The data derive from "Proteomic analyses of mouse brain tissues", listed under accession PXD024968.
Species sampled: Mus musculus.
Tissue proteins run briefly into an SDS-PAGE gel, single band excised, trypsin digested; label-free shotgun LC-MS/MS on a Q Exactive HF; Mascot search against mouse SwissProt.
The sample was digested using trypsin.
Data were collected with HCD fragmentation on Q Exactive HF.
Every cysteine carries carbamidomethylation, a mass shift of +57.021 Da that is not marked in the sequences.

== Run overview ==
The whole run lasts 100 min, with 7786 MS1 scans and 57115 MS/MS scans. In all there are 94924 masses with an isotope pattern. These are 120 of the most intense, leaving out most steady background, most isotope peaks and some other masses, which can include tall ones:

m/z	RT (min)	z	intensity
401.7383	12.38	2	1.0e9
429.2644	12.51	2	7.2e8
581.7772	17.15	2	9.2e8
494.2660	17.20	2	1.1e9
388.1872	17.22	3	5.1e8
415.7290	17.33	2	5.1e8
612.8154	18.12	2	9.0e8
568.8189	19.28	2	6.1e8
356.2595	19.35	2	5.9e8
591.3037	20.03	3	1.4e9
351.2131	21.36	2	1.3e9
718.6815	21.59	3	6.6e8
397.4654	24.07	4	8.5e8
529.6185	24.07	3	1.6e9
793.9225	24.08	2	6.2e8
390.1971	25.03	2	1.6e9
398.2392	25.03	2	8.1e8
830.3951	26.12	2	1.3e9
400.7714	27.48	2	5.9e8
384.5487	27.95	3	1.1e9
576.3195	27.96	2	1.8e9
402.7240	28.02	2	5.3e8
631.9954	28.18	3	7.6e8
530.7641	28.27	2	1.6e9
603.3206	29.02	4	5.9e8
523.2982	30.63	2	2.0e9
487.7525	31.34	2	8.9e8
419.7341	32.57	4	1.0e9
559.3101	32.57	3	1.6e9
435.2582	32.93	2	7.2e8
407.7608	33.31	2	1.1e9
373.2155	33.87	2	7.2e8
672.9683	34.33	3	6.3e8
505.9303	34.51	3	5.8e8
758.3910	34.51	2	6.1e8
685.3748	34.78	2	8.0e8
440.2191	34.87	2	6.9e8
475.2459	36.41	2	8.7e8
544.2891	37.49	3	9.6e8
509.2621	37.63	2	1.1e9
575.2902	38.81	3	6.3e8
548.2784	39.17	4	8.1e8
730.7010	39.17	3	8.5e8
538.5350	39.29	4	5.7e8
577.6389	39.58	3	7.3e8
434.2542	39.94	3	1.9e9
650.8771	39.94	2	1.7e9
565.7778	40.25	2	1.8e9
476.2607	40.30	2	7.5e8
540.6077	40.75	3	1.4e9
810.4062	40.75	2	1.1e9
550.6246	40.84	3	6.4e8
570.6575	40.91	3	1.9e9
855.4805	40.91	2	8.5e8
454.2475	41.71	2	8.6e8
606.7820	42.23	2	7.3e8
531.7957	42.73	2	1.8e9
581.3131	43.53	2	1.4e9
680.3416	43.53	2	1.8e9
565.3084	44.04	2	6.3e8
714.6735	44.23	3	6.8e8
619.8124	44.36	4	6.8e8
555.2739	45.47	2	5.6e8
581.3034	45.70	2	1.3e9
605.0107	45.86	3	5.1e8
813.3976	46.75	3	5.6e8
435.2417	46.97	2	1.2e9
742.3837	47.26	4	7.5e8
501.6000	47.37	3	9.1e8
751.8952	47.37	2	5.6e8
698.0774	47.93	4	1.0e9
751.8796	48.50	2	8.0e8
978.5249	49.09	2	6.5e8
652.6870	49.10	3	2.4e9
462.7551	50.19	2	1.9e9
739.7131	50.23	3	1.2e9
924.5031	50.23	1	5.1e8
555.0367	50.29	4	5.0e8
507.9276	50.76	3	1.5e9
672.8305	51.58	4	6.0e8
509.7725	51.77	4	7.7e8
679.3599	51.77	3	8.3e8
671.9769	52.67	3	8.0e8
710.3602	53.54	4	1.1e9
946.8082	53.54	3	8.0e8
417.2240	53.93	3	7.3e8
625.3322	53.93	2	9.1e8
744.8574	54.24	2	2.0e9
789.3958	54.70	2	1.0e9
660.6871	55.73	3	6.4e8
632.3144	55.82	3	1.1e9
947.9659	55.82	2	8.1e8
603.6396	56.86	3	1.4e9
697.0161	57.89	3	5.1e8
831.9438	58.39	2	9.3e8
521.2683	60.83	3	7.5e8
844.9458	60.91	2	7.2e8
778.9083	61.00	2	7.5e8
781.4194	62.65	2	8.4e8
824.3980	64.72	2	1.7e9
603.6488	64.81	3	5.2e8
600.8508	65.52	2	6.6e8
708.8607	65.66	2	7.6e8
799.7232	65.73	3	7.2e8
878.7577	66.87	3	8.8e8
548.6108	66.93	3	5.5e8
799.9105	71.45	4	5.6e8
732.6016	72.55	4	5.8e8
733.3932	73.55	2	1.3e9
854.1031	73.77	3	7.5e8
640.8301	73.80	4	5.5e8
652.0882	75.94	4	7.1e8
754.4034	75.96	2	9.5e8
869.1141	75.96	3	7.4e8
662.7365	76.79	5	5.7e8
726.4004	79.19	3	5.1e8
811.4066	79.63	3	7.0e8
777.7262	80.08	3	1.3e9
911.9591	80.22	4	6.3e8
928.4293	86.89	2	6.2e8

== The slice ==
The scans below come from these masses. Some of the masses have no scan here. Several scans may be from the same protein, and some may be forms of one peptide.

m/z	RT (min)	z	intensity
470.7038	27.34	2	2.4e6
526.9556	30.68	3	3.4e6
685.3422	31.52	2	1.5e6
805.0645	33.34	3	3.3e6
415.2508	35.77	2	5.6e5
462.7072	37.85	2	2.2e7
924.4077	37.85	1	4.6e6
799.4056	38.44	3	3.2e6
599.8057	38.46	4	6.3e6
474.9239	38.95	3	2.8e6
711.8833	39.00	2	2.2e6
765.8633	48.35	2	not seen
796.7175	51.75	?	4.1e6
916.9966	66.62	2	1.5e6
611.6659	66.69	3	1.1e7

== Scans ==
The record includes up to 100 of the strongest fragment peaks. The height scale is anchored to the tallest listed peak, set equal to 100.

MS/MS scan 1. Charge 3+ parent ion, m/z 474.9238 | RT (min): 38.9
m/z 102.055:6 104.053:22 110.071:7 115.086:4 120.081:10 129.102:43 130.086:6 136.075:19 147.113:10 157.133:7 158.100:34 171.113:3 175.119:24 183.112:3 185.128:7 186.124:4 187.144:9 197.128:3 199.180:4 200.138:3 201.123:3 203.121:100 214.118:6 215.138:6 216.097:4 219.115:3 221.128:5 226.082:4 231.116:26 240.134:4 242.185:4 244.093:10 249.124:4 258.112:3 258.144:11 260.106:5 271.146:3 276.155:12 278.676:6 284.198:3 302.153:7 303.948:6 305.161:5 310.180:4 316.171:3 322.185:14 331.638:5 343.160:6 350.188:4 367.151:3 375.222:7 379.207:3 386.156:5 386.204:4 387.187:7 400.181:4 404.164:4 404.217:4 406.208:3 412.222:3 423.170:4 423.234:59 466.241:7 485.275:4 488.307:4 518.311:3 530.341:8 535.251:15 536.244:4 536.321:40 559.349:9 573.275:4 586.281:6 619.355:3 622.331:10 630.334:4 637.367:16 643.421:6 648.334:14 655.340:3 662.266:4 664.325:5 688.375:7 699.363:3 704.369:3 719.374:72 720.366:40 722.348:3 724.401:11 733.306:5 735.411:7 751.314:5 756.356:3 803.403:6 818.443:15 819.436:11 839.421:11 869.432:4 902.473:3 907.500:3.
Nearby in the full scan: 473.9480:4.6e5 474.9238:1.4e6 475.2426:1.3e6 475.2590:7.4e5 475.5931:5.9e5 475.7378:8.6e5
Leading candidate: IKNEVDSTLTFR
How sure: 99%
Alternative assignments: none close
Peak identities: 102.055 imm E | 120.081 imm F | 175.119 y1 | 242.185 b2 | 305.161 y2-NH3 | 310.180 y5-H2O++ | 322.185 y2 | 343.160 NEV internal | 350.188 b6++ | 406.208 y3-NH3 | 423.234 y3 | 485.275 b4 | 518.311 y4-H2O | 536.321 y4 | 619.355 y5-H2O | 637.367 y5 | 655.340 y11++ | 699.363 b6 | 724.401 y6 | 839.421 y7 | 869.432 b8-H2O
Further peaks fit a co-eluting peptide: MVALMQEK, 2+, precursor 475.24. Ions: 147.113 y1 | 231.116 b2 | 276.155 y2 | 302.153 b3 | 404.217 y3 | 535.251 y4 | 648.334 y5 | 719.374 y6 | 818.443 y7

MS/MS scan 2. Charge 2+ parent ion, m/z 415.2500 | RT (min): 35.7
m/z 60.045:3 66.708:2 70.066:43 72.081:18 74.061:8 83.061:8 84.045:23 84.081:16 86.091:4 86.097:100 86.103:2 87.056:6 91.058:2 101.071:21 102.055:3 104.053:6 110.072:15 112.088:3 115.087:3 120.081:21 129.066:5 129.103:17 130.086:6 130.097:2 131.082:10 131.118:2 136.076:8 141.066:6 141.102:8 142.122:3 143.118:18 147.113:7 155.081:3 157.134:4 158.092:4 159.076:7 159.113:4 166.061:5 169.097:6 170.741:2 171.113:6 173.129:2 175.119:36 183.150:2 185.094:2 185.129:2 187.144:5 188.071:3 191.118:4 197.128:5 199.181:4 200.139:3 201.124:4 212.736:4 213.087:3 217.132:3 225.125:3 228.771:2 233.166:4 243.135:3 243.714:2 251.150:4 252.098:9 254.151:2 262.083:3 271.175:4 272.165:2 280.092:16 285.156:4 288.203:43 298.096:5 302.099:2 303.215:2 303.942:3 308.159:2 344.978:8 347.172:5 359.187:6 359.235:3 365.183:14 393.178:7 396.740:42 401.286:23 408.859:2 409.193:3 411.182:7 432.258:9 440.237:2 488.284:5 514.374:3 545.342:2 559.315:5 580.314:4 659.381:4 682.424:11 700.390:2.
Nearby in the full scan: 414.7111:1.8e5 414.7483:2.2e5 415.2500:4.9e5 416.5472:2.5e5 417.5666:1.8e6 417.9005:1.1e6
Leading candidate: LGNVSALR
How sure: 35%
Alternative assignments: none close
Peak identities: 60.045 imm S | 72.081 imm V | 86.097 imm L/I | 87.056 imm N | 112.088 imm R-NH3 | 143.118 a2 | 158.092 y1-NH3 | 171.113 b2 | 175.119 y1 | 271.175 y2-NH3 | 285.156 b3 | 288.203 y2 | 359.235 y3 | 545.342 y5 | 659.381 y6

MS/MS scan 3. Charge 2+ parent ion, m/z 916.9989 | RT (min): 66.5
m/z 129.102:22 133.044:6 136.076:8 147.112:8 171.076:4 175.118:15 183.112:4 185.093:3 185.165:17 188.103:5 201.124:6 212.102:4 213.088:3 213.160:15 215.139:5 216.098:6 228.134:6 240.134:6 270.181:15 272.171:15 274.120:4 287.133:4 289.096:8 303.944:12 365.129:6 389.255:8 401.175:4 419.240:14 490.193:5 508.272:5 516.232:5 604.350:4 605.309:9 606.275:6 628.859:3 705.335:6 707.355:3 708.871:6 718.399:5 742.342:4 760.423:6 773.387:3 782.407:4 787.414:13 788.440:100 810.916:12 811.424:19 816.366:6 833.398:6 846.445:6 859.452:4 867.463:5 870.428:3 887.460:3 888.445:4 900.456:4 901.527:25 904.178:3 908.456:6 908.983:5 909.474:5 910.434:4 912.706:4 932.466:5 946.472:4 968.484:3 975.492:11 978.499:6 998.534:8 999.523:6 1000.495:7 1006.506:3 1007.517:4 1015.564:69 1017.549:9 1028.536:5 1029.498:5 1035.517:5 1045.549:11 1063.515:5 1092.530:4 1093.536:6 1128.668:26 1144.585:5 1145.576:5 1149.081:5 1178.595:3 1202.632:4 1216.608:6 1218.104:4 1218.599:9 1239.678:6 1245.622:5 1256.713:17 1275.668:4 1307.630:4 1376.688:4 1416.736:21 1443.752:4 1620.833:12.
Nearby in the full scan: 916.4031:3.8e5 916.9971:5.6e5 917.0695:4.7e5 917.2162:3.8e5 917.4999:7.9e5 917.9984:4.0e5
Leading candidate: VLGFCQLNLPSGKFPR
How sure: 99%
Alternative assignments: none close
Peak identities: 133.044 imm C(cam) | 175.118 y1 | 185.093 PS internal | 185.165 a2 | 213.160 b2 | 228.134 LN internal | 270.181 b3 | 272.171 y2 | 289.096 CQ internal | 365.129 GFC internal | 419.240 y3 | 604.350 y5 | 628.859 y11++ | 705.335 b6 | 708.871 y12++ | 782.407 y13++ | 788.440 y7 | 810.916 y14++ | 811.424 y14++ isotope | 867.463 y15++ | 901.527 y8 | 932.466 b8 | 998.534 y9-NH3 | 1015.564 y9 | 1017.549 a9 | 1028.536 b9-NH3 | 1045.549 b9 | 1128.668 y10 | 1239.678 y11-NH3 | 1256.713 y11 | 1416.736 y12 | 1620.833 y14

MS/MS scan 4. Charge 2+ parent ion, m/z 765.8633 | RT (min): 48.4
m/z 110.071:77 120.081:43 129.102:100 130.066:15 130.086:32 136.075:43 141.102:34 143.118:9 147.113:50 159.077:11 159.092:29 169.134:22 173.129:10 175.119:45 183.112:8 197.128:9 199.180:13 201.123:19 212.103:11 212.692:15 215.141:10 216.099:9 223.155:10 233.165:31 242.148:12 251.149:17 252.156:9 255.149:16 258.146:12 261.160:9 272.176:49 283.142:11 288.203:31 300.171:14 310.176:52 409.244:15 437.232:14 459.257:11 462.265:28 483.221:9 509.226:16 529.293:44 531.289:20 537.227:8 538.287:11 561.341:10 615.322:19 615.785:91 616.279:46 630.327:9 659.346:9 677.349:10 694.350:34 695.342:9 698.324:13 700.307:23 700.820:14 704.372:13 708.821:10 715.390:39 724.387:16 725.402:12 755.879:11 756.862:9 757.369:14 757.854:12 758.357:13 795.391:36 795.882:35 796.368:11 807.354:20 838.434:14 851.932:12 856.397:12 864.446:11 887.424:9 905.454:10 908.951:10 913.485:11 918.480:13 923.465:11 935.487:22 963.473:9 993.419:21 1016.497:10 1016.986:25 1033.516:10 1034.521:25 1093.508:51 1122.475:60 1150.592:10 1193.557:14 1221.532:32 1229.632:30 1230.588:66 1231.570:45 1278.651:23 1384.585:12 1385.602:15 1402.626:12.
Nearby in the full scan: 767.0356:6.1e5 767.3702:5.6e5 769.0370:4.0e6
Leading candidate: GRSFMNNWEVYK
How sure: 99%
Alternative assignments: none close
Peak identities: 120.081 imm F | 129.102 y1-H2O | 130.086 y1-NH3 | 136.075 imm Y | 147.113 y1 | 159.092 imm W | 310.176 y2 | 409.244 y3 | 538.287 y4 | 615.785 y9++ | 756.862 parent-H2O++ | 757.369 parent-H2O++ isotope | 807.354 b7 | 1122.475 b9 | 1193.557 a10 | 1221.532 b10

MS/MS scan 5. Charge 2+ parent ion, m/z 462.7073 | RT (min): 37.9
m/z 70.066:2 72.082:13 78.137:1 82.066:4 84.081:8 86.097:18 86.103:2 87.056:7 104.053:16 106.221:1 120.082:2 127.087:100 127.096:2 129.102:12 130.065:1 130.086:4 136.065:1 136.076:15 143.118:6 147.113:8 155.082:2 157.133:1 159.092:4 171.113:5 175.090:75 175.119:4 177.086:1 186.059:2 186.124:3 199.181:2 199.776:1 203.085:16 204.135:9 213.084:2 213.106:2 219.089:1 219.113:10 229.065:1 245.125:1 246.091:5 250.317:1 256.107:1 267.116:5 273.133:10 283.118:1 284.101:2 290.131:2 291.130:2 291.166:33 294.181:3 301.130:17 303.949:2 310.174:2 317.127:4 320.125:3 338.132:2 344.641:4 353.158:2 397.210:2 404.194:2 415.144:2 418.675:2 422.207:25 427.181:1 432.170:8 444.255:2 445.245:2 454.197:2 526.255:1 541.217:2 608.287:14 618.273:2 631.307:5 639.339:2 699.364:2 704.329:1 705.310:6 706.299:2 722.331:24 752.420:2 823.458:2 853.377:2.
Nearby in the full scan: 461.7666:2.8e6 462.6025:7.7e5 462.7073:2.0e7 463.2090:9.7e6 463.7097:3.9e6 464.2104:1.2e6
Leading candidate: AMNWMSGK
How sure: 99%
Alternative assignments: none close
Peak identities: 84.081 imm K-NH3 | 87.056 imm N | 104.053 imm M | 129.102 y1-H2O | 130.086 y1-NH3 | 147.113 y1 | 159.092 imm W | 175.090 a2 | 186.124 y2-H2O | 203.085 b2 | 204.135 y2 | 246.091 MN internal | 273.133 NW-CO internal | 291.166 y3 | 301.130 NW internal | 317.127 b3 | 353.158 y6-NH3++ | 404.194 y4-H2O | 418.675 y7-NH3++ | 422.207 y4 | 432.170 MNW internal | 454.197 parent-NH3++ | 608.287 y5 | 705.310 y6-NH3 | 722.331 y6 | 853.377 y7
Further peaks fit a co-eluting peptide: VAIIESYK, 2+, precursor 461.77. Ions: 171.113 b2 | 310.174 y2 | 397.210 y3 | 639.339 y5 | 752.420 y6 | 823.458 y7

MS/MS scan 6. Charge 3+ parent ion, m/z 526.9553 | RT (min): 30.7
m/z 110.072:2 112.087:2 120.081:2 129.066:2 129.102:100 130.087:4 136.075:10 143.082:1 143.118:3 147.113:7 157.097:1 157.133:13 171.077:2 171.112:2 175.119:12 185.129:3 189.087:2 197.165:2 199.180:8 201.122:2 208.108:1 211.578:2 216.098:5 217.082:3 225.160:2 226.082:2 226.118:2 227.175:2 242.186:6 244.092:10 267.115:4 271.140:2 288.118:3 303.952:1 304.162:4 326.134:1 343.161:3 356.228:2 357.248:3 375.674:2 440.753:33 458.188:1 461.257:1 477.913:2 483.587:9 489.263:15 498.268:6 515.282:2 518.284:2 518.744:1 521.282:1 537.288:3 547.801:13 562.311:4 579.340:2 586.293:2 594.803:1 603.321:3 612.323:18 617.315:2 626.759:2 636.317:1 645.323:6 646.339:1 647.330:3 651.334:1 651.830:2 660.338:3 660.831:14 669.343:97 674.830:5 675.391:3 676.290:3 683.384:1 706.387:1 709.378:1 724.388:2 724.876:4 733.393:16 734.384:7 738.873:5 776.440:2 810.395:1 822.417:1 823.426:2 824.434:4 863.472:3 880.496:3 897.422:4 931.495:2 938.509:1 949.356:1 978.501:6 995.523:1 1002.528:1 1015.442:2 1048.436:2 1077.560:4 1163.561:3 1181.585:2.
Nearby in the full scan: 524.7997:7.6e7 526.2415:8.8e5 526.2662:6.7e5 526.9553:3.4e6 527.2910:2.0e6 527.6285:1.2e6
Against scan 1, this peptide measures about 156.09 Da heavier. Recurring here: scan 1's b2 and y1. Shifted by that mass, divided by the ion's charge: scan 1's y3 to 579.340 (y4 here), y6 to 880.496 (y7 here), y7 to 995.523 (y8 here), y11++ to 733.393 (y12++ here).
Leading candidate: IKNEVDSTLTFRR
How sure: 90%
Alternative assignments: none close
Peak identities: 112.087 imm R-NH3 | 120.081 imm F | 171.077 ST-H2O internal | 175.119 y1 | 189.087 ST internal | 216.098 NE-CO internal | 225.160 b2-NH3 | 226.082 NE-H2O internal | 242.186 b2 | 244.092 NE internal | 343.161 NEV internal | 356.228 b3 | 440.753 y7++ | 458.188 NEVD internal | 461.257 y3-NH3 | 489.263 y8-H2O++ | 498.268 y8++ | 521.282 parent-NH3+++ | 547.801 y9++ | 562.311 y4-NH3 | 579.340 y4 | 603.321 y10-H2O++ | 612.323 y10++ | 660.338 y11-H2O++ | 660.831 y11-NH3++ | 669.343 y11++ | 675.391 y5-NH3 | 724.388 y12-H2O++ | 724.876 y12-NH3++ | 733.393 y12++ | 776.440 y6-NH3 | 863.472 y7-NH3 | 880.496 y7 | 978.501 y8-NH3 | 995.523 y8 | 1077.560 y9-NH3

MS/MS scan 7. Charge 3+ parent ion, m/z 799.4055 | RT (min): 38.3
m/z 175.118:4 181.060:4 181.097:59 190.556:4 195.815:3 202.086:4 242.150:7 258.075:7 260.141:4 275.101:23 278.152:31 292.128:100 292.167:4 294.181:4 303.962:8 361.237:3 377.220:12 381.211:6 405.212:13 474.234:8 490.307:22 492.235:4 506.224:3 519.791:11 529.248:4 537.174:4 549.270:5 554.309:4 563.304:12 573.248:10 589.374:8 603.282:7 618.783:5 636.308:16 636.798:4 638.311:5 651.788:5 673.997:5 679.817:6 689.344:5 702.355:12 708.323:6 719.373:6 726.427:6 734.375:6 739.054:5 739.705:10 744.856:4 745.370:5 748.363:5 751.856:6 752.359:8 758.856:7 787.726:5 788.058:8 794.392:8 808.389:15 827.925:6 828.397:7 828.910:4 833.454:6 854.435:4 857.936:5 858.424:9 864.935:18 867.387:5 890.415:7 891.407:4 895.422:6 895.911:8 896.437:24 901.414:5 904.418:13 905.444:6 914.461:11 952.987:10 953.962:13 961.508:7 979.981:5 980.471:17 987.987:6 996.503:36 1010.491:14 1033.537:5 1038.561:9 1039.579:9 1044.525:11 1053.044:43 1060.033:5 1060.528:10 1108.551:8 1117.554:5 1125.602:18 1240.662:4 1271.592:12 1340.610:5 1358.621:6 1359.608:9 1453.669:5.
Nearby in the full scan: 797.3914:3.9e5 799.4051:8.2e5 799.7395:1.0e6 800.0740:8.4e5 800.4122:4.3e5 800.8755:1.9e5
Leading candidate: YQLSIHEREDSPQSHVLVMK
How sure: 99%
Alternative assignments: none close
Peak identities: 242.150 QL internal | 260.141 y2-H2O | 275.101 b2-NH3 | 278.152 y2 | 292.128 b2 | 377.220 y3 | 405.212 b3 | 474.234 b4-H2O | 490.307 y4 | 519.791 y9++ | 554.309 y10-H2O++ | 563.304 y10++ | 589.374 y5 | 636.308 b10++ | 679.817 b11++ | 726.427 y6 | 827.925 y14++ | 895.422 b15-H2O++ | 895.911 b15-NH3++ | 896.437 y15++ | 904.418 b15++ | 952.987 y16++ | 953.962 b16++ | 987.987 y17-NH3++ | 996.503 y17++ | 1010.491 b17++ | 1038.561 y9 | 1044.525 y18-NH3++ | 1053.044 y18++ | 1060.033 b18++ | 1060.528 b18++ isotope | 1108.551 y19-NH3++ | 1125.602 y10 | 1271.592 b10 | 1340.610 b11-H2O | 1358.621 b11
Further peaks fit a co-eluting peptide: YRDTVVVQAGESFK, 2+, precursor 799.91. Ions: 294.181 y2 | 381.211 y3 | 638.311 y6 | 833.454 b7 | 961.508 b8

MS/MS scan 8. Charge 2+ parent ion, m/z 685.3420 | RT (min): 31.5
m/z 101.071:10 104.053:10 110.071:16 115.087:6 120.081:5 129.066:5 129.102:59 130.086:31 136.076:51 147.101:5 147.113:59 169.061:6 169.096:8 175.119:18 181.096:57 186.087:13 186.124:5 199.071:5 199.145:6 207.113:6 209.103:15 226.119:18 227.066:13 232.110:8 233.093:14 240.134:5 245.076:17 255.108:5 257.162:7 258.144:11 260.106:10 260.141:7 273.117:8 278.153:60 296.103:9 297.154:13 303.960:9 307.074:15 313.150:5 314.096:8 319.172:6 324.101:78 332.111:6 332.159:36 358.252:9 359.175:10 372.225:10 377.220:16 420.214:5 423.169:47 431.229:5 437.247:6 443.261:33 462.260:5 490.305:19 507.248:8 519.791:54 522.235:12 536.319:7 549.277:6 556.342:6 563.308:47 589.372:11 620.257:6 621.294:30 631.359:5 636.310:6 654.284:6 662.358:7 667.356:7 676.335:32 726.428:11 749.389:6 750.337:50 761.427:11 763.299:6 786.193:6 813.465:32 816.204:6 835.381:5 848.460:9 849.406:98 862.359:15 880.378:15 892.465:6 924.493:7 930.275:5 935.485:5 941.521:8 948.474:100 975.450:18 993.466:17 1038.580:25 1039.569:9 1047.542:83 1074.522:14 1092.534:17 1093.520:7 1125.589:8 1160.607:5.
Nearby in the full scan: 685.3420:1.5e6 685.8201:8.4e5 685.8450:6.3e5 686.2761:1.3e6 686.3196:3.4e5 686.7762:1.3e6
Relative to scan 7, this peptide measures about 1026.53 Da lighter. The peaks in common include scan 7's y3, y4, y5, y6, y9, y9++, y10 and y10++.
Leading candidate: EDSPQSHVLVMK
How sure: 99%
Alternative assignments: none close
Peak identities: 101.071 imm Q | 104.053 imm M | 110.071 imm H | 129.102 y1-H2O | 130.086 y1-NH3 | 147.113 y1 | 227.066 b2-H2O | 245.076 b2 | 260.141 y2-H2O | 278.153 y2 | 313.150 SPQ internal | 314.096 b3-H2O | 332.111 b3 | 377.220 y3 | 437.247 SHVL internal | 462.260 y8-H2O++ | 490.305 y4 | 519.791 y9++ | 549.277 PQSHV internal | 563.308 y10++ | 589.372 y5 | 662.358 PQSHVL internal | 676.335 parent-H2O++ | 726.428 y6 | 763.299 b7-H2O | 813.465 y7 | 862.359 b8-H2O | 880.378 b8 | 924.493 y8-NH3 | 941.521 y8 | 975.450 b9-H2O | 993.466 b9 | 1038.580 y9 | 1074.522 b10-H2O | 1092.534 b10 | 1125.589 y10
Further peaks fit a co-eluting peptide: YCVVVENSTGSR, 2+, precursor 685.82. Ions: 175.119 y1 | 319.172 y3 | 324.101 b2 | 423.169 b3 | 507.248 y5 | 522.235 b4 | 621.294 y6 | 750.337 y7 | 849.406 y8 | 948.474 y9 | 1047.542 y10

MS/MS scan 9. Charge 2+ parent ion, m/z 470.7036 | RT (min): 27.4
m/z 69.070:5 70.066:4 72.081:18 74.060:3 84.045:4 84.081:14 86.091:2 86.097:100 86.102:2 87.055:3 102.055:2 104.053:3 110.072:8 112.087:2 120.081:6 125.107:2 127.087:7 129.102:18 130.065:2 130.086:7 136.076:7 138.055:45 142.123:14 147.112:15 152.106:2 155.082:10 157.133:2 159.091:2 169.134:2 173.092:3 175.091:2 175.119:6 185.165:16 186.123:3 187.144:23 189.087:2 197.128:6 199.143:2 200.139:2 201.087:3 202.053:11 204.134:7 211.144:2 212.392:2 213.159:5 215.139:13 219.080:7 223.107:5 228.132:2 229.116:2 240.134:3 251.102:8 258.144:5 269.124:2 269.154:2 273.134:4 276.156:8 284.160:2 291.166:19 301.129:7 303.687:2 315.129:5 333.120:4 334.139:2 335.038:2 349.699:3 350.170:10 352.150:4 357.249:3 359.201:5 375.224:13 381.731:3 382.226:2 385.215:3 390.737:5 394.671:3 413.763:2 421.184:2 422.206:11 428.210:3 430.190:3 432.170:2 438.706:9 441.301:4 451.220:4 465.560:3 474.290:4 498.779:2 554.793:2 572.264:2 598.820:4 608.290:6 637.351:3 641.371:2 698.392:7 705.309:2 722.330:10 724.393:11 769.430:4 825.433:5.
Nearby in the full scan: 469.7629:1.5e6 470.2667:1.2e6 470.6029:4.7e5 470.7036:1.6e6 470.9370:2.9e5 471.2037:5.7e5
Against scan 5, the neutral mass is about 15.99 Da heavier. Shared peaks include scan 5's y1, y2, y3, y4, y5 and y6. Shifted by that mass: scan 5's b2 to 219.080, b3 to 333.120.
Leading candidate: AM(+15.99)NWMSGK
How sure: 90%
Alternative assignments: none close
Peak identities: 84.081 imm K-NH3 | 87.055 imm N | 104.053 imm M | 129.102 y1-H2O | 130.086 y1-NH3 | 147.112 y1 | 155.082 b2-CH4SO | 159.091 imm W | 186.123 y2-H2O | 204.134 y2 | 219.080 b2 | 269.124 b3-CH4SO | 291.166 y3 | 333.120 b3 | 422.206 y4 | 438.706 parent-CH4SO++ | 608.290 y5 | 705.309 y6-NH3 | 722.330 y6
Further peaks fit a co-eluting peptide: ITSYVVEK, 2+, precursor 469.76. Ions: 215.139 b2 | 276.156 y2 | 375.224 y3 | 474.290 y4 | 637.351 y5 | 825.433 y7

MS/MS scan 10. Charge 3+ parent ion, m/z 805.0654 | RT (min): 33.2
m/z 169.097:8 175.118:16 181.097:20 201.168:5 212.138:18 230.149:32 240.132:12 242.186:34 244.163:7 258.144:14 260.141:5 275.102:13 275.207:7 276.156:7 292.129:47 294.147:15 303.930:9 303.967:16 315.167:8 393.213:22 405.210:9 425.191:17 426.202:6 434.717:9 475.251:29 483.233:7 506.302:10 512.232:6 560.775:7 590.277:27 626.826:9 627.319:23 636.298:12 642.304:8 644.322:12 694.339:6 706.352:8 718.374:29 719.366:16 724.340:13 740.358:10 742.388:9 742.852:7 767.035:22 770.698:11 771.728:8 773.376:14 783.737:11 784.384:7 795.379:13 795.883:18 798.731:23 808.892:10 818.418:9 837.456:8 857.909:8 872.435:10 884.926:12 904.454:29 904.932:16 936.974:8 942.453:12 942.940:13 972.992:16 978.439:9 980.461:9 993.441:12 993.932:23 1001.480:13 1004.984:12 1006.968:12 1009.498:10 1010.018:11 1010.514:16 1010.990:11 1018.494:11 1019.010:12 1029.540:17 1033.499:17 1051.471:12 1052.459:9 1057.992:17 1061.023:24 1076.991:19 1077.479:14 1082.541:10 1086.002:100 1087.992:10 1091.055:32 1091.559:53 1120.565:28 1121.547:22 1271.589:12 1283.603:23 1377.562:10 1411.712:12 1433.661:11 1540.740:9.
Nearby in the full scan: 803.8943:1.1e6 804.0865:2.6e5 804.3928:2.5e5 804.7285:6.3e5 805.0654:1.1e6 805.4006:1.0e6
Compared with scan 7, this peptide measures about 16.98 Da heavier. The peaks in common include scan 7's b2, b3, b10 and b10++. Shifted by that mass, divided by the ion's charge: that scan's y17++ to 1004.984.
Leading candidate: YQLSIHEREDSPQ(+0.98)SHVLVM(+15.99)K
How sure: 80%
Alternative assignments: none close
Peak identities: 230.149 y2-CH4SO | 275.102 b2-NH3 | 292.129 b2 | 294.147 y2 | 393.213 y3 | 405.210 b3 | 506.302 y4 | 636.298 b10++ | 742.388 b6 | 904.932 b15++ | 972.992 y17-CH4SO++ | 1004.984 y17++ | 1010.514 b8-NH3 | 1010.990 b17++ | 1271.589 b10

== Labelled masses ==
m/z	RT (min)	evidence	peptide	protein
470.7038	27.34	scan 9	AM(+15.99)NWMSGK	Pfkm
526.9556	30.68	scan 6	IKNEVDSTLTFRR	Sdhb
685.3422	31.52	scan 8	EDSPQSHVLVMK	Atp1a2
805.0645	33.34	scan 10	YQLSIHEREDSPQ(+0.98)SHVLVM(+15.99)K (uncertain)	Atp1a2, if the peptide is right
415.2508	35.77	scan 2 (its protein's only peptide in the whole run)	LGNVSALR (only a guess)	Scn3a (or a close relative), if the peptide is right (rests on one peptide)
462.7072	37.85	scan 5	AMNWMSGK	Pfkm
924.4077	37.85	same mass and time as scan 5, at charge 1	AMNWMSGK	Pfkm
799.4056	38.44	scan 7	YQLSIHEREDSPQSHVLVMK	Atp1a2
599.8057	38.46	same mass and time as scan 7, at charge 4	YQLSIHEREDSPQSHVLVMK	Atp1a2
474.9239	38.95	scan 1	IKNEVDSTLTFR	Sdhb
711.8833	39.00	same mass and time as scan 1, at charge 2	IKNEVDSTLTFR	Sdhb
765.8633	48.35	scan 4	GRSFMNNWEVYK	Pfkm
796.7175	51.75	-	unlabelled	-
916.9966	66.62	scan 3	VLGFCQLNLPSGKFPR	Atp1a2
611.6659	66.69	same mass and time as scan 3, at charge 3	VLGFCQLNLPSGKFPR	Atp1a2

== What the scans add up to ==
- Scans 1 and 6: 2 peptides of Succinate dehydrogenase [ubiquinone] iron-sulfur subunit, mitochondrial (Sdhb, Q9CQA3). These scans cover residues 81-93 of its 282 residues.
- Scans 3, 7 and 8: 3 peptides of Sodium/potassium-transporting ATPase subunit alpha-2 (Atp1a2, Q6PIE5). These scans cover residues 486-505 and 549-564 of its 1020 residues. Scan 10 may belong here too.
- Scans 4, 5 and 9: 2 peptides of ATP-dependent 6-phosphofructokinase, muscle type (Pfkm, P47857). These scans cover residues 375-386 and 683-690 of its 780 residues.